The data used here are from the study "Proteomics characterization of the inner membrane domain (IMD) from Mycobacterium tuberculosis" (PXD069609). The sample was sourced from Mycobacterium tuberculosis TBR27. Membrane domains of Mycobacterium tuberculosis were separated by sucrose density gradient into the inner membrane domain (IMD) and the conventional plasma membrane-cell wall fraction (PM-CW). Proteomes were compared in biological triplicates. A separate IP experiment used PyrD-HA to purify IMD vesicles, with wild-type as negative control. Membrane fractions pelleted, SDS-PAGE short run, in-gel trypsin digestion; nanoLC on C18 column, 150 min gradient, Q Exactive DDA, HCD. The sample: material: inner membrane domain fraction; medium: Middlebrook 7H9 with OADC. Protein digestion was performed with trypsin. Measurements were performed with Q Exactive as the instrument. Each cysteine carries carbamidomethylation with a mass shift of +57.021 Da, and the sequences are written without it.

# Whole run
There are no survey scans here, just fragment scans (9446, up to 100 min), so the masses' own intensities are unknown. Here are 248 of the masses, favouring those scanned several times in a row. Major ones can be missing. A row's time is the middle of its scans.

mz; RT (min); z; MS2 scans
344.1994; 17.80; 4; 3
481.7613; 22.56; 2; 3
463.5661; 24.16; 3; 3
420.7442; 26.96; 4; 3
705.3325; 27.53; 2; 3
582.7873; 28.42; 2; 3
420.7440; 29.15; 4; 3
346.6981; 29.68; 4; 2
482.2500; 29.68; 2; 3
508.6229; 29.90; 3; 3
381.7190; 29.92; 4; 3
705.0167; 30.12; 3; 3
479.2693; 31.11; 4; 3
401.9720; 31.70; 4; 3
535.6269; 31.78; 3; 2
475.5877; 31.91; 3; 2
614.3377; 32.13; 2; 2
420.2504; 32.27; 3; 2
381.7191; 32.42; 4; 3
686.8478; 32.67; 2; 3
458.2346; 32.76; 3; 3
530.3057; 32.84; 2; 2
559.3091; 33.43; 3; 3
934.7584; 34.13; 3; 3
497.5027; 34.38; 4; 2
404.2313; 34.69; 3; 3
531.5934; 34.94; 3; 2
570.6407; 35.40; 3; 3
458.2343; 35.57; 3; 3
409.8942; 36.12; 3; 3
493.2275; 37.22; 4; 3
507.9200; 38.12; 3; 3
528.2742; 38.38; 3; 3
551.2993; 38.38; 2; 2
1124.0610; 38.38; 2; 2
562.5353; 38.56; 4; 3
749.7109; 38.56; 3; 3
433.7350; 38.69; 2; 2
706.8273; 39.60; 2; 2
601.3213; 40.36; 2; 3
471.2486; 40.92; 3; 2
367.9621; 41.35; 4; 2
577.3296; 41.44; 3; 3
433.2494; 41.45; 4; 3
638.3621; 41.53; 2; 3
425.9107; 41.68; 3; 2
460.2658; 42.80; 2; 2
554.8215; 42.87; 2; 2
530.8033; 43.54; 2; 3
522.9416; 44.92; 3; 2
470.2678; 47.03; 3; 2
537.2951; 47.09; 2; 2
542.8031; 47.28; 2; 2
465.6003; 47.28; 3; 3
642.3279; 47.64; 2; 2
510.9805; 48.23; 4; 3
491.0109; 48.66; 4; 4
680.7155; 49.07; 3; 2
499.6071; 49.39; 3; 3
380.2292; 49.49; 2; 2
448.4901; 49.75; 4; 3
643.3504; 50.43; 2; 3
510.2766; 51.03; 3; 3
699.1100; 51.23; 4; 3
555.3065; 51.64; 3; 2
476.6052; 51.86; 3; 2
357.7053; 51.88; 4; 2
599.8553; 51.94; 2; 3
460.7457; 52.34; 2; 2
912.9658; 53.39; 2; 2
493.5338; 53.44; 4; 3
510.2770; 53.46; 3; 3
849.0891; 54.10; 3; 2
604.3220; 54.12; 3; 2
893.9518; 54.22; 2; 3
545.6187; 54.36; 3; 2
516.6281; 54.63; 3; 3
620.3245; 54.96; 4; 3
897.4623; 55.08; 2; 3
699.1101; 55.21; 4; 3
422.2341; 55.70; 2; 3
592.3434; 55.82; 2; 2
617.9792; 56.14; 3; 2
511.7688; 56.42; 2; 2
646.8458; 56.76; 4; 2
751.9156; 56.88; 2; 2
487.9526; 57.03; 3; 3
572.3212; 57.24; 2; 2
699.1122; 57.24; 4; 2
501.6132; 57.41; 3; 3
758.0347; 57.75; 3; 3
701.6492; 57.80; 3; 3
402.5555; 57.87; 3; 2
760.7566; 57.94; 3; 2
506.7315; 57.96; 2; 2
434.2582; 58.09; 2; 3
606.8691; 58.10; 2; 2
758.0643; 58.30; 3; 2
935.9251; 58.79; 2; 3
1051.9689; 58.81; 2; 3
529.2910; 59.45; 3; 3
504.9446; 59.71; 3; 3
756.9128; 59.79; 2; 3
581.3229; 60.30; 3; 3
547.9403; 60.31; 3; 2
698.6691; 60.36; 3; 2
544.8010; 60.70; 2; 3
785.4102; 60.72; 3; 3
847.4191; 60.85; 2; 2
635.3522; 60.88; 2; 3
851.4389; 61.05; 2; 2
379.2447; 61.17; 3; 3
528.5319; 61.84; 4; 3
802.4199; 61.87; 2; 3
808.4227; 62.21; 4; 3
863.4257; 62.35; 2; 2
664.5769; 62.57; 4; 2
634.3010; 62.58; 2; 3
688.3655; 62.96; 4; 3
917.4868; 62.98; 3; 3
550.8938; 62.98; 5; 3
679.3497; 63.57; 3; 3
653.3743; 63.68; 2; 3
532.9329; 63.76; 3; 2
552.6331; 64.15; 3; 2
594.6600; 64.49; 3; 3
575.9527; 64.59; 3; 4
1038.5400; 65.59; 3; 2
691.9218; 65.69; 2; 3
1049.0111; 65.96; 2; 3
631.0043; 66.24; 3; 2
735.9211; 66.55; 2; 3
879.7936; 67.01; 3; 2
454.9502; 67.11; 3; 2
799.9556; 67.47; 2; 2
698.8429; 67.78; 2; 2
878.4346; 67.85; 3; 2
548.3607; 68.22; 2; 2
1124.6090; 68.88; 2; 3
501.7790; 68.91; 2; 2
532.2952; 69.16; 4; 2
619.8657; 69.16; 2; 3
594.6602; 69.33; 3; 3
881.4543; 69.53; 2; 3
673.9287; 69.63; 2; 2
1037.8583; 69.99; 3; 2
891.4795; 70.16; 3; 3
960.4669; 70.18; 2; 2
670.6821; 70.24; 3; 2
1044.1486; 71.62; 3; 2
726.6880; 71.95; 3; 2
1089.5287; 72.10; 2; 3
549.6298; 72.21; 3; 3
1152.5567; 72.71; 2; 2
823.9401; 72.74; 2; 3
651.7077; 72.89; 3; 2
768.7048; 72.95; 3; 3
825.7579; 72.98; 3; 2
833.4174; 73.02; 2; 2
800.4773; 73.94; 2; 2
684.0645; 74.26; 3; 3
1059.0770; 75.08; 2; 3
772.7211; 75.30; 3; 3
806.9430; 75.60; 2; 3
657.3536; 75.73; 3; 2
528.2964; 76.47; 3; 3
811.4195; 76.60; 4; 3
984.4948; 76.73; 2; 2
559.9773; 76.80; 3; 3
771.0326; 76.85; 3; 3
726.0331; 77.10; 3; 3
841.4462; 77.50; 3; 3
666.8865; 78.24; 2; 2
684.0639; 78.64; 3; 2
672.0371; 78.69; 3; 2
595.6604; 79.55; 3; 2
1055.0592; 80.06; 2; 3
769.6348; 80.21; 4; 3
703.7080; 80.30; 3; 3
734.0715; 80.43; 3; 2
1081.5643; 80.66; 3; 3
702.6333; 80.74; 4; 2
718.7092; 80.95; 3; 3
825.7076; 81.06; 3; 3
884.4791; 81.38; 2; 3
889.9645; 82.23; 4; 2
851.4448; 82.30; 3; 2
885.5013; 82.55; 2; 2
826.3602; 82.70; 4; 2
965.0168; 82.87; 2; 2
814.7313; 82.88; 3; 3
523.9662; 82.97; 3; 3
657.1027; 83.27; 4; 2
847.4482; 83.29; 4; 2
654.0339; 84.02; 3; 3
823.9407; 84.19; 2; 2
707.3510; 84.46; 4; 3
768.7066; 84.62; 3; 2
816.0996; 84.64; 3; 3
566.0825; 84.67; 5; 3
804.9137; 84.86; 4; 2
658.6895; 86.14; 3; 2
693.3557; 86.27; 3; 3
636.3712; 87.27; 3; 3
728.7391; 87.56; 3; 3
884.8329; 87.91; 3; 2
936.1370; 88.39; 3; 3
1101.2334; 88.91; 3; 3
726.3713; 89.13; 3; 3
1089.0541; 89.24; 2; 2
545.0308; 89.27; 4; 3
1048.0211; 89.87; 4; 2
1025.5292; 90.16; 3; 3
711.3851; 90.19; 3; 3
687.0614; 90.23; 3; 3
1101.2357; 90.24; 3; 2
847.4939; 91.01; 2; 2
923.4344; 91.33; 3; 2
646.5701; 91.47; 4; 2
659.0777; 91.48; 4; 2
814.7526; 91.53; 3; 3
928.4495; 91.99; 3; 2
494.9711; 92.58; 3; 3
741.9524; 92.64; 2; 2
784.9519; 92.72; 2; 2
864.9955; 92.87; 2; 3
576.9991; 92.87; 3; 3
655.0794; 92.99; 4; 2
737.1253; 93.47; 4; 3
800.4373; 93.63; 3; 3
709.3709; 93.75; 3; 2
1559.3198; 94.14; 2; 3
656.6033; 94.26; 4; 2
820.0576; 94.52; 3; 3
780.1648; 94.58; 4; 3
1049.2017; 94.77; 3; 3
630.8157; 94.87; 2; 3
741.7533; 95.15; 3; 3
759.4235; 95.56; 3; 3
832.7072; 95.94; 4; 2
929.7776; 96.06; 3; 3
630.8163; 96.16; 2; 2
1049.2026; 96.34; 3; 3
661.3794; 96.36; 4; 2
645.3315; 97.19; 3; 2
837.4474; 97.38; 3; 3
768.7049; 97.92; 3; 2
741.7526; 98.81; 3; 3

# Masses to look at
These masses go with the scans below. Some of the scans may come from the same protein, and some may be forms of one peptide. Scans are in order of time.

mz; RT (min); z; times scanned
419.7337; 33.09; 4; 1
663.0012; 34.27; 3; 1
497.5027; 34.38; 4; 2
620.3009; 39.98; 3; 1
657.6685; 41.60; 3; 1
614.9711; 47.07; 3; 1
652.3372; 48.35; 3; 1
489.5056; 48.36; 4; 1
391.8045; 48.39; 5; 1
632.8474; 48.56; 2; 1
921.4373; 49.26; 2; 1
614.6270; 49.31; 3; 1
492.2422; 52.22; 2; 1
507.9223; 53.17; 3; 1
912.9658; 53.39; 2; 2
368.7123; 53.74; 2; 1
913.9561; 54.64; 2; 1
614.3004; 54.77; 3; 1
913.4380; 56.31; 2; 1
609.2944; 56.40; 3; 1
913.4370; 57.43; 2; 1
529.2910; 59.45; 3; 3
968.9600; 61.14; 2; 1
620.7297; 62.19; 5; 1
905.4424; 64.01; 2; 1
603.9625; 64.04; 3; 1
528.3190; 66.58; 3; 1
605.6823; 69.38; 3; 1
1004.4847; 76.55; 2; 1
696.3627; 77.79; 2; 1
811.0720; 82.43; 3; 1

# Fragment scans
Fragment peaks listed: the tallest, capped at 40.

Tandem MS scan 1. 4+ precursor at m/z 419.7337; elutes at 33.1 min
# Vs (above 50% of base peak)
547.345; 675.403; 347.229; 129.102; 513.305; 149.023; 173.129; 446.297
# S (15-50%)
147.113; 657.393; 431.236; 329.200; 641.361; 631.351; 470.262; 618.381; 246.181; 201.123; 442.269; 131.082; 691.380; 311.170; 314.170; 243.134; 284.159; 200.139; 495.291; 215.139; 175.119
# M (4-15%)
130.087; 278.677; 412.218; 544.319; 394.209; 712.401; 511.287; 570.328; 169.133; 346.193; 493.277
Peak annotations: 175.119 y1 | 431.236 y3 | 544.319 y4 | 631.351 y5 | 712.401 y6-H2O | 131.082 a2
Top hit: SAPPKPAEAPVSLQQR
Confidence: 90%
Protein: Histone-like protein Rv3852 (hns, I6YHB0)
Apparently also in the isolation window: AKLEAAGATVTVK, charge 3, m/z 420.25; its peaks: 147.113 y1 | 200.139 b2 | 246.181 y2 | 347.229 y3 | 442.269 b4 | 446.297 y4 | 513.305 b5 | 547.345 y5 | 618.381 y6 | 641.361 b7 | 675.403 y7

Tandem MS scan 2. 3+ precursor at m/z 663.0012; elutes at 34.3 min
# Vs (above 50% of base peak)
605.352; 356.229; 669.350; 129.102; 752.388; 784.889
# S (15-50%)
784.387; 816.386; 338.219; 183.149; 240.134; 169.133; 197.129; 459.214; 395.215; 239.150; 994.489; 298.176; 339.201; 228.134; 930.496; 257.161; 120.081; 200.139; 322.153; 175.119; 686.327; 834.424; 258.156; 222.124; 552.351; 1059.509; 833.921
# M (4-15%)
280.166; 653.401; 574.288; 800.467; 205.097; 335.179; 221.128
Peak annotations: 175.119 y1 | 322.153 y2 | 459.214 y3 | 669.350 y5 | 335.179 y5++ | 816.386 y6 | 257.161 b2 | 356.229 b3 | 552.351 b5 | 653.401 b6 | 800.467 b7 | 258.156 y2-CH4SO | 395.215 y3-CH4SO | 605.352 y5-CH4SO | 752.388 y6-CH4SO | 994.489 y9-CH4SO | 239.150 b2-H2O | 240.134 b2-NH3 | 120.081 b2-H2O++ | 338.219 b3-H2O | 339.201 b3-NH3 | 280.166 int PVT-H2O | 298.176 int PVT | 574.288 int PVTFE
Top hit: KQVPVTFEGGQM(ox)PIHM(ox)R
Confidence: 99%
Protein: Large ribosomal subunit protein uL15 (rplO, P9WHD7)

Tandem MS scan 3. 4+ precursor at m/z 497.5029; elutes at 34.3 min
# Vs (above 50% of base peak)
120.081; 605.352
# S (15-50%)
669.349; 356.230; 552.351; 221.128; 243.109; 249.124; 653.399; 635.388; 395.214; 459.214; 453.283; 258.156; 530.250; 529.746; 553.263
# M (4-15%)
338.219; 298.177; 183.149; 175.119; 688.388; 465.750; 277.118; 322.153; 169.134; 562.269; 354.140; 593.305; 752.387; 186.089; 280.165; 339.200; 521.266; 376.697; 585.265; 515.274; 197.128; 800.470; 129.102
Same neutral mass as scan 2, in a different charge state and at about the same time. Shared peaks include that scan's b3, b5, b6, b7, y1, y2, y3 and y5.
Peak annotations: 175.119 y1 | 322.153 y2 | 459.214 y3 | 669.349 y5 | 529.746 y9++ | 356.230 b3 | 453.283 b4 | 552.351 b5 | 653.399 b6 | 800.470 b7 | 258.156 y2-CH4SO | 395.214 y3-CH4SO | 605.352 y5-CH4SO | 752.387 y6-CH4SO | 585.265 y10-H2O++ | 120.081 b2-H2O++ | 338.219 b3-H2O | 339.200 b3-NH3 | 635.388 b6-H2O | 169.134 int VP-CO | 186.089 int GQ | 197.128 int VP | 221.128 int TF-CO | 243.109 int GGQ | 249.124 int TF | 277.118 int FE | 280.165 int PVT-H2O | 298.177 int PVT | 530.250 y9++ iso1
Top hit: KQVPVTFEGGQM(ox)PIHM(ox)R
Confidence: 99%
Protein: Large ribosomal subunit protein uL15 (rplO, P9WHD7)

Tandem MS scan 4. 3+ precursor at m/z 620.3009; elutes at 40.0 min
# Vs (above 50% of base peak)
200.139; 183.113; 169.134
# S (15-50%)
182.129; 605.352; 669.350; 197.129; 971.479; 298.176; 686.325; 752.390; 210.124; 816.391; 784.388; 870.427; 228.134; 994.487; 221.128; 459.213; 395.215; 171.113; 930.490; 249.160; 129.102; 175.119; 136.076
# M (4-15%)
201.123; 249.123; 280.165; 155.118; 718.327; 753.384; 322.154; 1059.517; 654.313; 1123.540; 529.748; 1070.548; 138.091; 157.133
Against scan 2, the neutral mass is about 128.10 Da lighter. Shared peaks include scan 2's y1, y2, y3, y5 and y6. Moved by the same mass: that scan's b3 to 228.134 (b2 here).
Peak annotations: 175.119 y1 | 322.154 y2 | 459.213 y3 | 669.350 y5 | 816.391 y6 | 529.748 y9++ | 718.327 y12++ | 228.134 b2 | 395.215 y3-CH4SO | 605.352 y5-CH4SO | 752.390 y6-CH4SO | 994.487 y9-CH4SO | 1123.540 y10-CH4SO | 686.325 y12-CH4SO++ | 210.124 b2-H2O | 784.388 b7-NH3 | 200.139 a2 | 280.165 int PVT-H2O | 298.176 int PVT | 753.384 y6-CH4SO iso1
Top hit: QVPVTFEGGQM(ox)PIHM(ox)R
Confidence: 99%
Protein: Large ribosomal subunit protein uL15 (rplO, P9WHD7)

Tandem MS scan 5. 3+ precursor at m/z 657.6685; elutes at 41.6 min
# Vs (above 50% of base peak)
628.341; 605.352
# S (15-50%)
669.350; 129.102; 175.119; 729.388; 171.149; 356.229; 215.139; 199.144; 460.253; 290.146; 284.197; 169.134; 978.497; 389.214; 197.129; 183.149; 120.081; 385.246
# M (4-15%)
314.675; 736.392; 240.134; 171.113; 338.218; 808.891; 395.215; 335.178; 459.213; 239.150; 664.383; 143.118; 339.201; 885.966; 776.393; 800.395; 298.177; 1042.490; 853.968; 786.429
Relative to scan 2, this peptide measures about 16.00 Da lighter. Shared peaks include scan 2's b3, y1, y3, y5 and y5++. Shifted by that mass: that scan's y6 to 800.395.
Peak annotations: 175.119 y1 | 459.213 y3 | 669.350 y5 | 335.178 y5++ | 800.395 y6 | 1042.490 y9 | 356.229 b3 | 395.215 y3-CH4SO | 605.352 y5-CH4SO | 736.392 y6-CH4SO | 978.497 y9-CH4SO | 239.150 b2-H2O | 240.134 b2-NH3 | 120.081 b2-H2O++ | 338.218 b3-H2O | 339.201 b3-NH3 | 298.177 int PVT
Top hit: KQVPVTFEGGQMPIHM(ox)R
Confidence: 90%
Protein: Large ribosomal subunit protein uL15 (rplO, P9WHD7)

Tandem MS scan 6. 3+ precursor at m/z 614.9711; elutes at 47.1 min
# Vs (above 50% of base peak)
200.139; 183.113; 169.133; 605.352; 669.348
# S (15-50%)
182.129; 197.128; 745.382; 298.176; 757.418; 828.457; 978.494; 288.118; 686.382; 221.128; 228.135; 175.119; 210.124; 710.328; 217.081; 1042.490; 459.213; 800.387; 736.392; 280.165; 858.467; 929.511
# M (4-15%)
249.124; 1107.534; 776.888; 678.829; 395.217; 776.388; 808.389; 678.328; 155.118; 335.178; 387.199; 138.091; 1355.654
Relative to scan 4, this peptide measures about 15.99 Da lighter. The peaks in common include that scan's b2, y1, y3 and y5. Shifted by that mass, divided by the ion's charge: scan 4's y6 to 800.387, y12++ to 710.328.
Peak annotations: 175.119 y1 | 459.213 y3 | 669.348 y5 | 335.178 y5++ | 800.387 y6 | 1042.490 y9 | 710.328 y12++ | 808.389 y14++ | 228.135 b2 | 395.217 y3-CH4SO | 605.352 y5-CH4SO | 736.392 y6-CH4SO | 978.494 y9-CH4SO | 1107.534 y10-CH4SO | 1355.654 y12-CH4SO | 678.328 y12-CH4SO++ | 776.388 y14-CH4SO++ | 210.124 b2-H2O | 200.139 a2 | 280.165 int PVT-H2O | 298.176 int PVT | 678.829 y12-CH4SO++ iso1 | 776.888 y14-CH4SO++ iso1
Top hit: QVPVTFEGGQMPIHM(ox)R
Confidence: 99%
Protein: Large ribosomal subunit protein uL15 (rplO, P9WHD7)
Apparently also in the isolation window: SEALAASVLPDR, charge 2, m/z 614.83; its peaks: 217.081 b2 | 288.118 b3 | 387.199 y3 | 686.382 y6 | 757.418 y7 | 828.457 y8

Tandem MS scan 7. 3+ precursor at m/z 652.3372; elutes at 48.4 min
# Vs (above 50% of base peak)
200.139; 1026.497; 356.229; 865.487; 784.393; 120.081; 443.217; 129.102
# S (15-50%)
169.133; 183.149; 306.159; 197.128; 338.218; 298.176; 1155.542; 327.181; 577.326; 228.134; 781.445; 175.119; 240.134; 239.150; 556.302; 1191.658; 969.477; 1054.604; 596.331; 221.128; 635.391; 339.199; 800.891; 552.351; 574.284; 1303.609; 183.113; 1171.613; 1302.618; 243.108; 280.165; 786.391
Relative to scan 5, the neutral mass is about 15.99 Da lighter. Shared peaks include scan 5's b3 and y1. Moved by the same mass, divided by the ion's charge: that scan's y3 to 443.217, y5++ to 327.181, y6 to 784.393, y9 to 1026.497.
Peak annotations: 175.119 y1 | 306.159 y2 | 443.217 y3 | 556.302 y4 | 327.181 y5++ | 784.393 y6 | 969.477 y8 | 1026.497 y9 | 1155.542 y10 | 356.229 b3 | 552.351 b5 | 1171.613 b11 | 239.150 b2-H2O | 240.134 b2-NH3 | 120.081 b2-H2O++ | 338.218 b3-H2O | 339.199 b3-NH3 | 635.391 b6-H2O | 169.133 int VP-CO | 197.128 int VP | 200.139 int QV-CO | 228.134 int QV | 243.108 int GGQ | 280.165 int PVT-H2O | 298.176 int PVT | 574.284 int PVTFE
Top hit: KQVPVTFEGGQMPIHMR
Confidence: 99%
Protein: Large ribosomal subunit protein uL15 (rplO, P9WHD7)

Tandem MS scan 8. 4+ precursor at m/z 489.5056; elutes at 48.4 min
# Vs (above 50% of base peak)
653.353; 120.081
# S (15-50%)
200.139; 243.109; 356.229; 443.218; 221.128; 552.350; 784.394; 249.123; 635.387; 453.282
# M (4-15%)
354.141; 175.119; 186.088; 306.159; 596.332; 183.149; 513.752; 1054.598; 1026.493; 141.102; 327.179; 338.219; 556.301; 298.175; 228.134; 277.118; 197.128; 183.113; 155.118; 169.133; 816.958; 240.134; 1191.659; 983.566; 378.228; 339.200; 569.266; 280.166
The same neutral mass as scan 7, at another charge and at about the same time. Shared peaks include that scan's b5, y1, y2, y3, y4, y5++, y6 and y9.
Peak annotations: 175.119 y1 | 306.159 y2 | 443.218 y3 | 556.301 y4 | 653.353 y5 | 327.179 y5++ | 784.394 y6 | 1026.493 y9 | 513.752 y9++ | 356.229 b3 | 453.282 b4 | 552.350 b5 | 569.266 y10-H2O++ | 240.134 b2-NH3 | 120.081 b2-H2O++ | 338.219 b3-H2O | 339.200 b3-NH3 | 635.387 b6-H2O | 169.133 int VP-CO | 186.088 int GQ | 197.128 int VP | 200.139 int QV-CO | 221.128 int TF-CO | 228.134 int QV | 243.109 int GGQ | 249.123 int TF | 277.118 int FE | 280.166 int PVT-H2O | 298.175 int PVT
Top hit: KQVPVTFEGGQMPIHMR
Confidence: 99%
Protein: Large ribosomal subunit protein uL15 (rplO, P9WHD7)

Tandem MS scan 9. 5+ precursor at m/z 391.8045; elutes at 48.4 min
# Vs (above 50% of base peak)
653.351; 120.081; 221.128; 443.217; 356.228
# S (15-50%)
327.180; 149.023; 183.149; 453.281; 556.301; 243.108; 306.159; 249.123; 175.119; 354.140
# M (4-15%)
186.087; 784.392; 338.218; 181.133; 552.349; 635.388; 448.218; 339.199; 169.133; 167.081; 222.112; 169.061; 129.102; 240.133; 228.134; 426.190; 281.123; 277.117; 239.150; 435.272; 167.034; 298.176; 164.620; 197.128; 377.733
Same neutral mass as scan 7, in a different charge state and at about the same time. Recurring here: scan 7's b3, b5, y1, y2, y3, y4, y5++ and y6.
Peak annotations: 175.119 y1 | 306.159 y2 | 443.217 y3 | 222.112 y3++ | 556.301 y4 | 653.351 y5 | 327.180 y5++ | 784.392 y6 | 356.228 b3 | 453.281 b4 | 552.349 b5 | 426.190 y3-NH3 | 448.218 y7-NH3++ | 239.150 b2-H2O | 240.133 b2-NH3 | 120.081 b2-H2O++ | 338.218 b3-H2O | 339.199 b3-NH3 | 435.272 b4-H2O | 635.388 b6-H2O | 169.133 int VP-CO | 186.087 int GQ | 197.128 int VP | 221.128 int TF-CO | 228.134 int QV | 243.108 int GGQ | 249.123 int TF | 277.117 int FE | 298.176 int PVT
Top hit: KQVPVTFEGGQMPIHMR
Confidence: 99%
Protein: Large ribosomal subunit protein uL15 (rplO, P9WHD7)

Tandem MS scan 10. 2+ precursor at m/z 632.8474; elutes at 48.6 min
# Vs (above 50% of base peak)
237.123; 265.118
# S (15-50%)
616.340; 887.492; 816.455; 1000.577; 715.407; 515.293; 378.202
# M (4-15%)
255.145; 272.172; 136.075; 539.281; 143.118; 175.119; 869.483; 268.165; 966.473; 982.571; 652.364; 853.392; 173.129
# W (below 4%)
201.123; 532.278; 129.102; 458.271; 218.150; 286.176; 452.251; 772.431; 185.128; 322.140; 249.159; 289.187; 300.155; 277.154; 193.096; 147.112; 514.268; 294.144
Peak annotations: 175.119 y1 | 272.172 y2 | 458.271 y4 | 515.293 y5 | 616.340 y6 | 715.407 y7 | 816.455 y8 | 887.492 y9 | 1000.577 y10 | 265.118 b2 | 378.202 b3 | 255.145 y2-NH3 | 869.483 y9-H2O | 982.571 y10-H2O | 532.278 b5-H2O | 237.123 a2 | 173.129 int TV-CO | 185.128 int LA | 201.123 int TV | 249.159 int YL-CO | 268.165 int LAT-H2O | 277.154 int YL | 286.176 int LAT | 136.075 imm. Y
Top hit: TYLATVTGSVPR
Confidence: 99%
Protein: Uncharacterized RNA pseudouridine synthase Rv1711 (Rv1711, P9WHQ1)

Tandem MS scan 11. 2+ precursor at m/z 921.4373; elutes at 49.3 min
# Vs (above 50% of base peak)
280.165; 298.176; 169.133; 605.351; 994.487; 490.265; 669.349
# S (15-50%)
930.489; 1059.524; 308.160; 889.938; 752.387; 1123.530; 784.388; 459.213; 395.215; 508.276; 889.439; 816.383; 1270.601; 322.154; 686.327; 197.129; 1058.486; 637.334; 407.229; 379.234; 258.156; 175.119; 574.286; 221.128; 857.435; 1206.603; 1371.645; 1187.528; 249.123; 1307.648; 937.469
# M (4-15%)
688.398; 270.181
Compared with scan 6, the neutral mass is about 1.03 Da lighter. The peaks in common include scan 6's y1, y3 and y5.
Peak annotations: 175.119 y1 | 322.154 y2 | 459.213 y3 | 669.349 y5 | 816.383 y6 | 1058.486 y9 | 1187.528 y10 | 308.160 b3 | 407.229 b4 | 508.276 b5 | 784.388 b7 | 258.156 y2-CH4SO | 395.215 y3-CH4SO | 605.351 y5-CH4SO | 752.387 y6-CH4SO | 937.469 y8-CH4SO | 994.487 y9-CH4SO | 1123.530 y10-CH4SO | 1270.601 y11-CH4SO | 1371.645 y12-CH4SO | 490.265 b5-H2O | 637.334 b6-H2O | 280.165 a3 | 379.234 a4 | 889.439 precursor-CH4SO++ | 169.133 int VP-CO | 197.129 int VP | 221.128 int TF-CO | 249.123 int TF | 298.176 int PVT | 574.286 int PVTFE | 889.938 precursor-CH4SO++ iso1
Top hit: (pyro)-QVPVTFEGGQM(ox)PIHM(ox)R
Confidence: 99%
Protein: Large ribosomal subunit protein uL15 (rplO, P9WHD7)

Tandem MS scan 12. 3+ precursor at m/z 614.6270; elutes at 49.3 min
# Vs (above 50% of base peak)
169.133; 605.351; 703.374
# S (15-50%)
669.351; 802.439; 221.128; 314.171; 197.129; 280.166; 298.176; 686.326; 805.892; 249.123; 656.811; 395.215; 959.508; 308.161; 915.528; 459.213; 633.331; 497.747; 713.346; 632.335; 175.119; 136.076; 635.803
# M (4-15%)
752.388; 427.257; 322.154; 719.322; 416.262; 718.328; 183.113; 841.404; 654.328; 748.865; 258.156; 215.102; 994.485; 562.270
Same neutral mass as scan 11, at another charge and at about the same time. The peaks in common include scan 11's b3, y1, y2, y3 and y5.
Peak annotations: 175.119 y1 | 322.154 y2 | 459.213 y3 | 669.351 y5 | 718.328 y12++ | 308.161 b3 | 841.404 b8 | 258.156 y2-CH4SO | 395.215 y3-CH4SO | 605.351 y5-CH4SO | 752.388 y6-CH4SO | 994.485 y9-CH4SO | 686.326 y12-CH4SO++ | 183.113 a2 | 280.166 a3
Top hit: (pyro)-QVPVTFEGGQM(ox)PIHM(ox)R
Confidence: 90%
Protein: Large ribosomal subunit protein uL15 (rplO, P9WHD7)

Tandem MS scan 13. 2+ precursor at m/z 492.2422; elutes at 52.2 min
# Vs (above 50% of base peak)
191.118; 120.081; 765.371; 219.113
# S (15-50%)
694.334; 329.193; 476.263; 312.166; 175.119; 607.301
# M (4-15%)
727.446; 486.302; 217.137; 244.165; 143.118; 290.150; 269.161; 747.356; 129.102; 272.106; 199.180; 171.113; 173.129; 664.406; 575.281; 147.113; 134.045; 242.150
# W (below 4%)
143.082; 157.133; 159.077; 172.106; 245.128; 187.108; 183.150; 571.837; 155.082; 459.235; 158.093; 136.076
Peak annotations: 175.119 y1 | 329.193 y3 | 476.263 y4 | 607.301 y5 | 694.334 y6 | 765.371 y7 | 219.113 b2 | 290.150 b3 | 158.093 y1-NH3 | 312.166 y3-NH3 | 459.235 y4-NH3 | 747.356 y7-H2O | 191.118 a2 | 155.082 int PG | 159.077 int AS | 217.137 int FP-CO | 245.128 int FP | 120.081 imm. F
Top hit: AFASMFPGR
Confidence: 99%
Protein: Esterase/beta-lactamase LipL (lipL, P71778)

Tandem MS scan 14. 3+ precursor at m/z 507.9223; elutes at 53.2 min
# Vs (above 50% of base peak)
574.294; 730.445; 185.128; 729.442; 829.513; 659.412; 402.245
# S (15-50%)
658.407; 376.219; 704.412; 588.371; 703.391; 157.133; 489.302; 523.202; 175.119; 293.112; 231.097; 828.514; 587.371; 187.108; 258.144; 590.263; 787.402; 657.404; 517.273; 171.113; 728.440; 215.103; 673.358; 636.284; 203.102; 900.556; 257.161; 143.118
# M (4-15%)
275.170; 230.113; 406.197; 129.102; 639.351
Peak annotations: 175.119 y1 | 402.245 y3 | 517.273 y4 | 574.294 y5 | 673.358 y6 | 787.402 y7 | 231.097 b2 | 523.202 b4 | 636.284 b5 | 203.102 a2 | 406.197 int YEI
Top hit: TEYEIVNVGDINR
Confidence: 99%
Protein: Large ribosomal subunit protein uL15 (rplO, P9WHD7)
Apparently also in the isolation window: M(ox)NKAELIDVLTQK, charge 3, m/z 506.94; its peaks: 275.170 y2 | 376.219 y3 | 489.302 y4 | 588.371 y5 | 590.263 b5 | 703.391 y6

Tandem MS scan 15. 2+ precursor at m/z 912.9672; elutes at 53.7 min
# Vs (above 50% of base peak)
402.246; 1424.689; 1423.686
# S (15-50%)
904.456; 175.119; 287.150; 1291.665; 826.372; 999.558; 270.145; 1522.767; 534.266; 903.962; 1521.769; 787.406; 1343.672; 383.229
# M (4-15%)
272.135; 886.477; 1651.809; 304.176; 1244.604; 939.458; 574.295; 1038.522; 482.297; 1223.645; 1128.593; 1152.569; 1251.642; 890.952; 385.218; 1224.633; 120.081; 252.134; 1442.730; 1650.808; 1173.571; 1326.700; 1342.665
Against scan 14, the neutral mass is about 303.17 Da heavier. Recurring here: scan 14's y1, y3, y5 and y7. Moved by the same mass: that scan's b2 to 534.266 (b4 here), b4 to 826.372 (b6 here), b5 to 939.458 (b7 here).
Peak annotations: 175.119 y1 | 402.246 y3 | 574.295 y5 | 787.406 y7 | 886.477 y8 | 999.558 y9 | 1128.593 y10 | 1291.665 y11 | 304.176 b2 | 534.266 b4 | 826.372 b6 | 939.458 b7 | 1038.522 b8 | 1152.569 b9 | 1251.642 b10 | 1423.686 b12 | 1650.808 b14 | 272.135 y2-NH3 | 385.218 y3-NH3 | 287.150 b2-NH3 | 1223.645 a10 | 903.962 precursor-H2O++ | 904.456 precursor-NH3++ | 120.081 imm. F | 1224.633 a10 iso1 | 1424.689 b12 iso1 | 1651.809 b14 iso1
Top hit: FRTEYEIVNVGDINR
Confidence: 99%
Protein: Large ribosomal subunit protein uL15 (rplO, P9WHD7)

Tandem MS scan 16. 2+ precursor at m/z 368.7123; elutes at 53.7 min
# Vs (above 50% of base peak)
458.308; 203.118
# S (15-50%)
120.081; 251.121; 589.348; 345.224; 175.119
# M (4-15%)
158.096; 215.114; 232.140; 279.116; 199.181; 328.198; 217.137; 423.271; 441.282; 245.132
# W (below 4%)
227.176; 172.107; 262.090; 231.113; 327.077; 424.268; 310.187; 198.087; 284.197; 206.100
Peak annotations: none made
Top hit: unassigned

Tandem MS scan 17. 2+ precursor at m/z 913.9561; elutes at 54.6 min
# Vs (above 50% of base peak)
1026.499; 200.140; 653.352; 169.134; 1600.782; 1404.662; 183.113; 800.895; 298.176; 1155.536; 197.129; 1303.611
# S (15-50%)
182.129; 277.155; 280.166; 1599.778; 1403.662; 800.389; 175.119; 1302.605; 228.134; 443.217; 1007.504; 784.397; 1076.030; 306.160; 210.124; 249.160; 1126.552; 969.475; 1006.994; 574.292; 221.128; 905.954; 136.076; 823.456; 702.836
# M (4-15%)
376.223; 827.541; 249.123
Relative to scan 6, this peptide measures about 15.99 Da lighter. The peaks in common include that scan's b2 and y1. Shifted by that mass, divided by the ion's charge: scan 6's y3 to 443.217, y5 to 653.352, y6 to 784.397, y9 to 1026.499, y14++ to 800.389.
Peak annotations: 175.119 y1 | 306.160 y2 | 443.217 y3 | 653.352 y5 | 784.397 y6 | 969.475 y8 | 1026.499 y9 | 1155.536 y10 | 1302.605 y11 | 1403.662 y12 | 1599.778 y14 | 800.389 y14++ | 228.134 b2 | 210.124 b2-H2O | 200.140 a2 | 169.134 int VP-CO | 197.129 int VP | 221.128 int TF-CO | 249.123 int TF | 280.166 int PVT-H2O | 298.176 int PVT | 574.292 int PVTFE | 800.895 y14++ iso1 | 1303.611 y11 iso1 | 1404.662 y12 iso1 | 1600.782 y14 iso1
Top hit: QVPVTFEGGQMPIHMR
Confidence: 99%
Protein: Large ribosomal subunit protein uL15 (rplO, P9WHD7)

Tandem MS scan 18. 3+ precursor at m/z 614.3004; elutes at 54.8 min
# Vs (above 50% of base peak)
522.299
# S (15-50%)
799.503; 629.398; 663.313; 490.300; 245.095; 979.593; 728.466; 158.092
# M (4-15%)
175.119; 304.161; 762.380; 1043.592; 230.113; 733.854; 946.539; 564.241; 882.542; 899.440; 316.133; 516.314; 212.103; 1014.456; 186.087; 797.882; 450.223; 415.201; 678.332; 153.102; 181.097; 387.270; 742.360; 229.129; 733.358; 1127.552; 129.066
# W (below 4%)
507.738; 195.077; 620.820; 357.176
Peak annotations: 175.119 y1 | 304.161 y2 | 564.241 y4 | 663.313 y5 | 762.380 y6 | 899.440 y7 | 450.223 y7++ | 1014.456 y8 | 507.738 y8++ | 1127.552 y9 | 620.820 y10++ | 678.332 y11++ | 742.360 y12++ | 129.066 b2 | 230.113 b3 | 158.092 y1-NH3 | 733.358 y12-H2O++ | 733.854 y12-NH3++ | 797.882 y13-NH3++ | 212.103 b3-H2O | 357.176 int QDL
Top hit: GATQQDLLDHVVMEER
Confidence: 99%
Protein: Esterase/beta-lactamase LipL (lipL, P71778)

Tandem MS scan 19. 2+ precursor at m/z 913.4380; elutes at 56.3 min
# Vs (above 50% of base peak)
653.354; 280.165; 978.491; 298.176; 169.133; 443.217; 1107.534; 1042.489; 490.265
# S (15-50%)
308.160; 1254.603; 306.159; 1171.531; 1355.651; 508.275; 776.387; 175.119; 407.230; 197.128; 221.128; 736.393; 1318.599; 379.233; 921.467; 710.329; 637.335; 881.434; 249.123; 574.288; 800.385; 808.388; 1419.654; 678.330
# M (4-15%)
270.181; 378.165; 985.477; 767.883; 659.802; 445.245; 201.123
Relative to scan 12, the neutral mass is about 16.00 Da lighter. The peaks in common include scan 12's b3 and y1. Moved by the same mass, divided by the ion's charge: scan 12's y2 to 306.159, y3 to 443.217, y5 to 653.354, y12++ to 710.329.
Peak annotations: 175.119 y1 | 306.159 y2 | 443.217 y3 | 653.354 y5 | 800.385 y6 | 985.477 y8 | 1042.489 y9 | 1171.531 y10 | 1318.599 y11 | 659.802 y11++ | 1419.654 y12 | 710.329 y12++ | 808.388 y14++ | 308.160 b3 | 407.230 b4 | 508.275 b5 | 736.393 y6-CH4SO | 921.467 y8-CH4SO | 978.491 y9-CH4SO | 1107.534 y10-CH4SO | 1254.603 y11-CH4SO | 1355.651 y12-CH4SO | 678.330 y12-CH4SO++ | 776.387 y14-CH4SO++ | 490.265 b5-H2O | 637.335 b6-H2O | 280.165 a3 | 379.233 a4 | 881.434 precursor-CH4SO++ | 169.133 int VP-CO | 197.128 int VP | 201.123 int VT | 221.128 int TF-CO | 249.123 int TF | 298.176 int PVT | 378.165 int TFE | 445.245 int PVTF | 574.288 int PVTFE
Top hit: (pyro)-QVPVTFEGGQM(ox)PIHMR
Confidence: 99%
Protein: Large ribosomal subunit protein uL15 (rplO, P9WHD7)

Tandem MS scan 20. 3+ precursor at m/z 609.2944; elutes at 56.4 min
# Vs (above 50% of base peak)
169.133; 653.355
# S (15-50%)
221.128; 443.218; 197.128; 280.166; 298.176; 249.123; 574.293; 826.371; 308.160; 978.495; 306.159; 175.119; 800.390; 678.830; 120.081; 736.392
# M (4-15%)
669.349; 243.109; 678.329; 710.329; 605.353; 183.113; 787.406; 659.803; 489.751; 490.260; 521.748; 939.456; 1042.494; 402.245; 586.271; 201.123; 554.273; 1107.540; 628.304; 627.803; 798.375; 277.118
Same neutral mass as scan 19, in a different charge state and at about the same time. Shared peaks include scan 19's y1, y2, y3, y5, y6, y9, y11++ and y12++.
Peak annotations: 175.119 y1 | 306.159 y2 | 443.218 y3 | 653.355 y5 | 800.390 y6 | 1042.494 y9 | 521.748 y9++ | 586.271 y10++ | 659.803 y11++ | 710.329 y12++ | 308.160 b3 | 736.392 y6-CH4SO | 978.495 y9-CH4SO | 489.751 y9-CH4SO++ | 1107.540 y10-CH4SO | 554.273 y10-CH4SO++ | 627.803 y11-CH4SO++ | 678.329 y12-CH4SO++ | 183.113 a2 | 280.166 a3 | 169.133 int VP-CO | 197.128 int VP | 201.123 int VT | 221.128 int TF-CO | 243.109 int GGQ | 249.123 int TF | 277.118 int FE | 298.176 int PVT | 120.081 imm. F | 490.260 y9-CH4SO++ iso1 | 628.304 y11-CH4SO++ iso1 | 678.830 y12-CH4SO++ iso1
Top hit: (pyro)-QVPVTFEGGQM(ox)PIHMR
Confidence: 99%
Protein: Large ribosomal subunit protein uL15 (rplO, P9WHD7)
Apparently also in the isolation window: FRTEYEIVNVGDINR, charge 3, m/z 608.98; its peaks: 402.245 y3 | 574.293 y5 | 787.406 y7 | 826.371 b6 | 939.456 b7

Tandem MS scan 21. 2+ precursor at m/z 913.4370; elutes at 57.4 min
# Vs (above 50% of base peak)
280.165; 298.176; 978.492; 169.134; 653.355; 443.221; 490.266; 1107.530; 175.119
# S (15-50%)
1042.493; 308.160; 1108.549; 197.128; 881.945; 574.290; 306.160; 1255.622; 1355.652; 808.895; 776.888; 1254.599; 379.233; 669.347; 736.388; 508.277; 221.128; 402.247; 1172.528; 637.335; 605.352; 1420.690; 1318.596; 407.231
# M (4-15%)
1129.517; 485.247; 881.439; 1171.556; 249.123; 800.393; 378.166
Same neutral mass as scan 20, at another charge. Shared peaks include that scan's b3, y1, y2, y3, y5, y6 and y9.
Peak annotations: 175.119 y1 | 306.160 y2 | 443.221 y3 | 653.355 y5 | 800.393 y6 | 1042.493 y9 | 1318.596 y11 | 308.160 b3 | 407.231 b4 | 508.277 b5 | 736.388 y6-CH4SO | 978.492 y9-CH4SO | 1107.530 y10-CH4SO | 1254.599 y11-CH4SO | 1355.652 y12-CH4SO | 490.266 b5-H2O | 637.335 b6-H2O | 280.165 a3 | 379.233 a4 | 881.439 precursor-CH4SO++ | 169.134 int VP-CO | 197.128 int VP | 221.128 int TF-CO | 249.123 int TF | 298.176 int PVT | 378.166 int TFE | 574.290 int PVTFE | 1108.549 y10-CH4SO iso1 | 1255.622 y11-CH4SO iso1
Top hit: (pyro)-QVPVTFEGGQM(ox)PIHMR
Confidence: 99%
Protein: Large ribosomal subunit protein uL15 (rplO, P9WHD7)

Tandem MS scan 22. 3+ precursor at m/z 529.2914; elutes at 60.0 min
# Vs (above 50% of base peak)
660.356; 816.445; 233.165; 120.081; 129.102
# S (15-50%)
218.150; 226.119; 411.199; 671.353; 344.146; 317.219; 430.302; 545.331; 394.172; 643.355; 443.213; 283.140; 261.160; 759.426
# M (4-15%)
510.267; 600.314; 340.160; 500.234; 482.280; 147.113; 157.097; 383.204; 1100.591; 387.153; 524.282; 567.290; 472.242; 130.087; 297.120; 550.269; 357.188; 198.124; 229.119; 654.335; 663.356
Peak annotations: 147.113 y1 | 218.150 y2 | 317.219 y3 | 430.302 y4 | 545.331 y5 | 660.356 y6 | 759.426 y7 | 816.445 y8 | 1100.591 y12 | 663.356 y14++ | 261.160 b2 | 600.314 b6 | 671.353 b7 | 129.102 y1-H2O | 130.087 y1-NH3 | 233.165 a2 | 643.355 a7 | 157.097 int VG | 198.124 int PQ-CO | 226.119 int PQ | 229.119 int DL | 283.140 int PQG | 340.160 int PQGG | 344.146 int DDL | 387.153 int GVDD | 411.199 int PQGGA | 443.213 int VDDL | 510.267 int PQGGAV | 120.081 imm. F
Top hit: LFPQGGAVGVDDLVAK
Confidence: 99%
Protein: Large ribosomal subunit protein uL15 (rplO, P9WHD7)

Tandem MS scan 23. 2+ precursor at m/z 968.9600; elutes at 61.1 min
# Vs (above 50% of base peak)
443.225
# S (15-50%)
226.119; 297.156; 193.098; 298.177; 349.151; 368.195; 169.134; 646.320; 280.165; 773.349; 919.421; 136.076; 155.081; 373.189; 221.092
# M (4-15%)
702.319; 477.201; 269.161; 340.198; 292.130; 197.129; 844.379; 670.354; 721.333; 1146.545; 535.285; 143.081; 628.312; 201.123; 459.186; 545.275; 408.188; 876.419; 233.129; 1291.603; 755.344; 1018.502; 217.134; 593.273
Peak annotations: 443.225 y6 | 919.421 y10 | 1291.603 y14 | 221.092 b2 | 349.151 b3 | 545.275 b5 | 646.320 b6 | 1018.502 b10 | 628.312 b6-H2O | 193.098 a2 | 226.119 int GAP | 280.165 int PVT-H2O | 297.156 int PGAA | 298.177 int PVT | 368.195 int PGAAA | 373.189 int PFGA | 477.201 int PYSE | 136.076 imm. Y
Top hit: GYQPVTPFGAPYSEPGAAAG
Confidence: 90%
Protein: Esterase/beta-lactamase LipL (lipL, P71778)

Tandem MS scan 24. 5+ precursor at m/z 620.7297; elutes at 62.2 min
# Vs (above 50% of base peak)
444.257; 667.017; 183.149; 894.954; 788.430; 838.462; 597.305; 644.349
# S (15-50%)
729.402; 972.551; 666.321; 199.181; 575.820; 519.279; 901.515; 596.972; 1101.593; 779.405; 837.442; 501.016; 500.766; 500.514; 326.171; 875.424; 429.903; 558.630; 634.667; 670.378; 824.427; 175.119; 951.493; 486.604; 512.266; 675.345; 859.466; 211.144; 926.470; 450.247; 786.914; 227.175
Peak annotations: 175.119 y1 | 444.257 y4 | 824.427 y8 | 519.279 y10++ | 575.820 y11++ | 644.349 y12++ | 429.903 y12+++ | 729.402 y14++ | 486.604 y14+++ | 786.914 y15++ | 837.442 y16++ | 558.630 y16+++ | 894.954 y17++ | 596.972 y17+++ | 951.493 y18++ | 634.667 y18+++ | 667.017 y19+++ | 227.175 b2 | 788.430 b6 | 901.515 b7 | 972.551 b8 | 1101.593 b9 | 199.181 a2 | 183.149 int PL-CO | 211.144 int PL | 326.171 int PLD | 597.305 y17+++ iso1
Top hit: LLFREELAEPLDTDGLHLGRPPADAPTR
Confidence: 99%
Protein: Esterase/beta-lactamase LipL (lipL, P71778)

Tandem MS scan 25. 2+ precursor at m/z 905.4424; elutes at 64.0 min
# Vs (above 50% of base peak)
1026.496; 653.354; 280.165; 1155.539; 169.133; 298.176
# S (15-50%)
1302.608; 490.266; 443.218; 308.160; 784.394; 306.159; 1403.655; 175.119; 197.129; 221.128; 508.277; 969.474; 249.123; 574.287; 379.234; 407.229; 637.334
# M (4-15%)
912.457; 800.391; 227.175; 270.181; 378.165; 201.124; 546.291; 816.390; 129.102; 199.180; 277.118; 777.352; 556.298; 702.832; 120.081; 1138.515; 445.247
Compared with scan 21, the neutral mass is about 15.99 Da lighter. The peaks in common include scan 21's b3, b4, b5, y1, y2, y3 and y5. Moved by the same mass: scan 21's y11 to 1302.608.
Peak annotations: 175.119 y1 | 306.159 y2 | 443.218 y3 | 556.298 y4 | 653.354 y5 | 912.457 y7 | 969.474 y8 | 1155.539 y10 | 1302.608 y11 | 1403.655 y12 | 800.391 y14++ | 308.160 b3 | 407.229 b4 | 508.277 b5 | 784.394 b7 | 1026.496 b10 | 1138.515 y10-NH3 | 490.266 b5-H2O | 637.334 b6-H2O | 280.165 a3 | 379.234 a4 | 169.133 int VP-CO | 197.129 int VP | 201.124 int VT | 221.128 int TF-CO | 249.123 int TF | 277.118 int FE | 298.176 int PVT | 378.165 int TFE | 445.247 int PVTF | 574.287 int PVTFE | 120.081 imm. F
Top hit: (pyro)-QVPVTFEGGQMPIHMR
Confidence: 99%
Protein: Large ribosomal subunit protein uL15 (rplO, P9WHD7)

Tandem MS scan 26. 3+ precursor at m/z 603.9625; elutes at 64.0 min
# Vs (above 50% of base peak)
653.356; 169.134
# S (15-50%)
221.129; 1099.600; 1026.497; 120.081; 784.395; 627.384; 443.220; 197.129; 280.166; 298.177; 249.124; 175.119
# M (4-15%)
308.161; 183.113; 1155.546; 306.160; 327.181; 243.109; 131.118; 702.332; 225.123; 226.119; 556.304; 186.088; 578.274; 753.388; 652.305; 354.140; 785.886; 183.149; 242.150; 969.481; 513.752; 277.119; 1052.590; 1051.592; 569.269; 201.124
Same neutral mass as scan 25, in a different charge state and at about the same time. Recurring here: scan 25's b10, y1, y2, y3, y4, y5, y8 and y10.
Peak annotations: 175.119 y1 | 306.160 y2 | 443.220 y3 | 556.304 y4 | 653.356 y5 | 327.181 y5++ | 969.481 y8 | 513.752 y9++ | 1155.546 y10 | 578.274 y10++ | 702.332 y12++ | 308.161 b3 | 784.395 b7 | 1026.497 b10 | 569.269 y10-H2O++ | 183.113 a2 | 280.166 a3 | 169.134 int VP-CO | 186.088 int GQ | 197.129 int VP | 201.124 int VT | 221.129 int TF-CO | 243.109 int GGQ | 249.124 int TF | 277.119 int FE | 298.177 int PVT | 120.081 imm. F
Top hit: (pyro)-QVPVTFEGGQMPIHMR
Confidence: 99%
Protein: Large ribosomal subunit protein uL15 (rplO, P9WHD7)

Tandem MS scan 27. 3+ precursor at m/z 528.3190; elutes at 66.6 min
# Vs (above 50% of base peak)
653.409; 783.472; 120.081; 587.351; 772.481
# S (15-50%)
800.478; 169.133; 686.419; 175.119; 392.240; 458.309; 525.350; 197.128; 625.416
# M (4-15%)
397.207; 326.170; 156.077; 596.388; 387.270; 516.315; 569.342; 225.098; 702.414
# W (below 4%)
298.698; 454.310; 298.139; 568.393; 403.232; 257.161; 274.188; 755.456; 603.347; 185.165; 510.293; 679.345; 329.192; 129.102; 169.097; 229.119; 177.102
Peak annotations: 175.119 y1 | 274.188 y2 | 387.270 y3 | 458.309 y4 | 587.351 y5 | 686.419 y6 | 783.472 y7 | 392.240 y7++ | 454.310 b4 | 525.350 b5 | 596.388 b6 | 298.698 b6++ | 653.409 b7 | 800.478 b8 | 257.161 y2-NH3 | 569.342 y5-H2O | 568.393 a6 | 625.416 a7 | 772.481 a8 | 169.133 int PV-CO | 197.128 int PV | 229.119 int VE | 326.170 int PVE | 397.207 int PVEA | 510.293 int PVEAL | 120.081 imm. F
Top hit: RLLAAAGFPVEALVR
Confidence: 99%
Protein: Uncharacterized RNA pseudouridine synthase Rv1711 (Rv1711, P9WHQ1)

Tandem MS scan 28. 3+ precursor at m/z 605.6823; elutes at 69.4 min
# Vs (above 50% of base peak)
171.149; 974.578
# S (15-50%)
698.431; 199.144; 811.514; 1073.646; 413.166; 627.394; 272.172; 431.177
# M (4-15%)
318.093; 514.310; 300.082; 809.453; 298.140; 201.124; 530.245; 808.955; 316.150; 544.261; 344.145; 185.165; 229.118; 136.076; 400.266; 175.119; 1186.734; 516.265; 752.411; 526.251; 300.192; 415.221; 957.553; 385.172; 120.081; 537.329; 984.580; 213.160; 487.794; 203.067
Peak annotations: 175.119 y1 | 272.172 y2 | 400.266 y3 | 514.310 y4 | 627.394 y5 | 698.431 y6 | 811.514 y7 | 974.578 y8 | 487.794 y8++ | 1073.646 y9 | 537.329 y9++ | 1186.734 y10 | 752.411 y13++ | 808.955 y14++ | 199.144 b2 | 957.553 y8-NH3 | 171.149 a2 | 185.165 int VL-CO | 201.124 int SL | 203.067 int DS | 213.160 int VL | 229.118 int LD | 298.140 int DSL-H2O | 300.082 int DDS-H2O | 300.192 int SLV | 316.150 int DSL | 318.093 int DDS | 344.145 int LDD | 415.221 int DSLV | 431.177 int LDDS | 136.076 imm. Y | 809.453 y14++ iso1
Top hit: VVLDDSLVYLALNKPR
Confidence: 99%
Protein: Uncharacterized RNA pseudouridine synthase Rv1711 (Rv1711, P9WHQ1)

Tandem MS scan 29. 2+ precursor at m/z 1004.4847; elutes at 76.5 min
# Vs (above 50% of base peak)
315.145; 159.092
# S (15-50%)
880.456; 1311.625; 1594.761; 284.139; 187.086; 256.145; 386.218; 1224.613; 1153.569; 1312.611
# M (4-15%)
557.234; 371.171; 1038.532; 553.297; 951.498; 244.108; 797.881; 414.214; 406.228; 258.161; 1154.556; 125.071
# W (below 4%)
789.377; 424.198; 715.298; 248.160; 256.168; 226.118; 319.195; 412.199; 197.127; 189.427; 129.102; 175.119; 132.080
Peak annotations: 248.160 y2 | 319.195 y3 | 406.228 y4 | 553.297 y5 | 880.456 y8 | 951.498 y9 | 1038.532 y10 | 1153.569 y11 | 1311.625 y13 | 1594.761 y15 | 797.881 y15++ | 315.145 b3 | 414.214 b4 | 129.102 y1-H2O | 789.377 y15-NH3++ | 386.218 a4 | 197.127 int VP | 244.108 int GW | 256.145 int PW-CO | 284.139 int PW | 371.171 int PWS | 557.234 int PWSAD | 159.092 imm. W | 1154.556 y11 iso1 | 1312.611 y13 iso1
Top hit: AGWVPWSADSAPMVFSATK
Confidence: 99%
Protein: Esterase/beta-lactamase LipL (lipL, P71778)

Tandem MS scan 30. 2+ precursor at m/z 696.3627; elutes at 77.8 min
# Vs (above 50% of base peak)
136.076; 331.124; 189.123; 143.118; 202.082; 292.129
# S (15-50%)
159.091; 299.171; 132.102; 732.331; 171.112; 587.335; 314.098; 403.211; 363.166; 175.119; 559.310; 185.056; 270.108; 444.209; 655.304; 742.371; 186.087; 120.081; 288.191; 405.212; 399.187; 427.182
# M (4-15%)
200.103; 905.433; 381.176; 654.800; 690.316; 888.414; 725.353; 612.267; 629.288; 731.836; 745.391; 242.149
Peak annotations: 132.102 y1 | 189.123 y2 | 288.191 y3 | 202.082 b2 | 331.124 b3 | 444.209 b4 | 629.288 b6 | 742.371 b7 | 905.433 b8 | 171.112 y2-H2O | 185.056 b2-NH3 | 314.098 b3-NH3 | 427.182 b4-NH3 | 612.267 b6-NH3 | 725.353 b7-NH3 | 888.414 b8-NH3 | 186.087 int GQ | 200.103 int QA | 242.149 int QL | 292.129 int YQ | 299.171 int IGQ | 363.166 int YQA | 405.212 int QLY | 136.076 imm. Y
Top hit: SNEIGQLYQAVGL
Confidence: 99%
Protein: Uncharacterized RNA pseudouridine synthase Rv1711 (Rv1711, P9WHQ1)

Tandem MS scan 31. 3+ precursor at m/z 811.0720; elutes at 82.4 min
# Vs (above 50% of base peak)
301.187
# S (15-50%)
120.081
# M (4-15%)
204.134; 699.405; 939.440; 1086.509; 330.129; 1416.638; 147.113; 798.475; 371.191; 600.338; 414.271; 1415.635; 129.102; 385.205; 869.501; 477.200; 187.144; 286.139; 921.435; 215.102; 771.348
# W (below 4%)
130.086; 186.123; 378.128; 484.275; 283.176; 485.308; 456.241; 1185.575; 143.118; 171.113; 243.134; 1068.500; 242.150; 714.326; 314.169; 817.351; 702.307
Peak annotations: 147.113 y1 | 204.134 y2 | 301.187 y3 | 414.271 y4 | 485.308 y5 | 600.338 y6 | 699.405 y7 | 798.475 y8 | 869.501 y9 | 242.150 b3 | 371.191 b4 | 484.275 b5 | 714.326 b7 | 771.348 b8 | 939.440 b10 | 1086.509 b11 | 1185.575 b12 | 1415.635 b14 | 129.102 y1-H2O | 130.086 y1-NH3 | 186.123 y2-H2O | 283.176 y3-H2O | 921.435 b10-H2O | 1068.500 b11-H2O | 143.118 int GI-CO | 171.113 int GI | 215.102 int VD | 243.134 int IE | 286.139 int VDA | 314.169 int VVD | 330.129 int VDD | 378.128 int DDF | 385.205 int AVVD | 477.200 int FVDD | 120.081 imm. F | 1416.638 b14 iso1
Top hit: AGIELDDGPAFVDDFAVVDAIPGK
Confidence: 99%
Protein: Uncharacterized RNA pseudouridine synthase Rv1711 (Rv1711, P9WHQ1)

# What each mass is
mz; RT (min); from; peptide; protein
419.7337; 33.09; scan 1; SAPPKPAEAPVSLQQR; hns
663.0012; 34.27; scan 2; KQVPVTFEGGQM(ox)PIHM(ox)R; rplO
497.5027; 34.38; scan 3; KQVPVTFEGGQM(ox)PIHM(ox)R; rplO
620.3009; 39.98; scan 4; QVPVTFEGGQM(ox)PIHM(ox)R; rplO
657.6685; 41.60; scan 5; KQVPVTFEGGQMPIHM(ox)R; rplO
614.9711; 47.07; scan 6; QVPVTFEGGQMPIHM(ox)R; rplO
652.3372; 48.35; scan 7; KQVPVTFEGGQMPIHMR; rplO
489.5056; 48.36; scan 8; KQVPVTFEGGQMPIHMR; rplO
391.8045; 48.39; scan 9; KQVPVTFEGGQMPIHMR; rplO
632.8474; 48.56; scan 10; TYLATVTGSVPR; Rv1711
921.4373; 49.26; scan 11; (pyro)-QVPVTFEGGQM(ox)PIHM(ox)R; rplO
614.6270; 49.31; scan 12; (pyro)-QVPVTFEGGQM(ox)PIHM(ox)R; rplO
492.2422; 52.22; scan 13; AFASMFPGR; lipL
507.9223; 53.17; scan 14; TEYEIVNVGDINR; rplO
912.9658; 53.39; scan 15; FRTEYEIVNVGDINR; rplO
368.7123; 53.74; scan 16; not assigned; -
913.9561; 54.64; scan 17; QVPVTFEGGQMPIHMR; rplO
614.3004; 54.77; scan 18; GATQQDLLDHVVMEER; lipL
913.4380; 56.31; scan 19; (pyro)-QVPVTFEGGQM(ox)PIHMR; rplO
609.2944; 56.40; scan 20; (pyro)-QVPVTFEGGQM(ox)PIHMR; rplO
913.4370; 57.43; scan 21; (pyro)-QVPVTFEGGQM(ox)PIHMR; rplO
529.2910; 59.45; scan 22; LFPQGGAVGVDDLVAK; rplO
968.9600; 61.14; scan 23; GYQPVTPFGAPYSEPGAAAG; lipL
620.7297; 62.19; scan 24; LLFREELAEPLDTDGLHLGRPPADAPTR; lipL
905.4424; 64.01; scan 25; (pyro)-QVPVTFEGGQMPIHMR; rplO
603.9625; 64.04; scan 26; (pyro)-QVPVTFEGGQMPIHMR; rplO
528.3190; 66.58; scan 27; RLLAAAGFPVEALVR; Rv1711
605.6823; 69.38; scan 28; VVLDDSLVYLALNKPR; Rv1711
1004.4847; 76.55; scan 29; AGWVPWSADSAPMVFSATK; lipL
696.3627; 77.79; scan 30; SNEIGQLYQAVGL; Rv1711
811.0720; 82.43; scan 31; AGIELDDGPAFVDDFAVVDAIPGK; Rv1711

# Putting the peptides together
- Scans 2, 3, 4, 5, 6, 7, 8, 9, 11, 12, 14, 15, 17, 19, 20, 21, 22, 25 and 26: 5 peptides of Large ribosomal subunit protein uL15 (rplO, P9WHD7). These scans cover residues 43-59 and 70-100 of its 146 residues.
- Scans 10, 27, 28, 30 and 31: 5 peptides of Uncharacterized RNA pseudouridine synthase Rv1711 (Rv1711, P9WHQ1). These scans cover residues 68-83, 148-159, 167-190, 207-221 and 242-254 of its 254 residues.
- Scans 13, 18, 23, 24 and 29: 5 peptides of Esterase/beta-lactamase LipL (lipL, P71778). These scans cover residues 38-46, 73-91, 145-160, 198-225 and 410-429 of its 429 residues.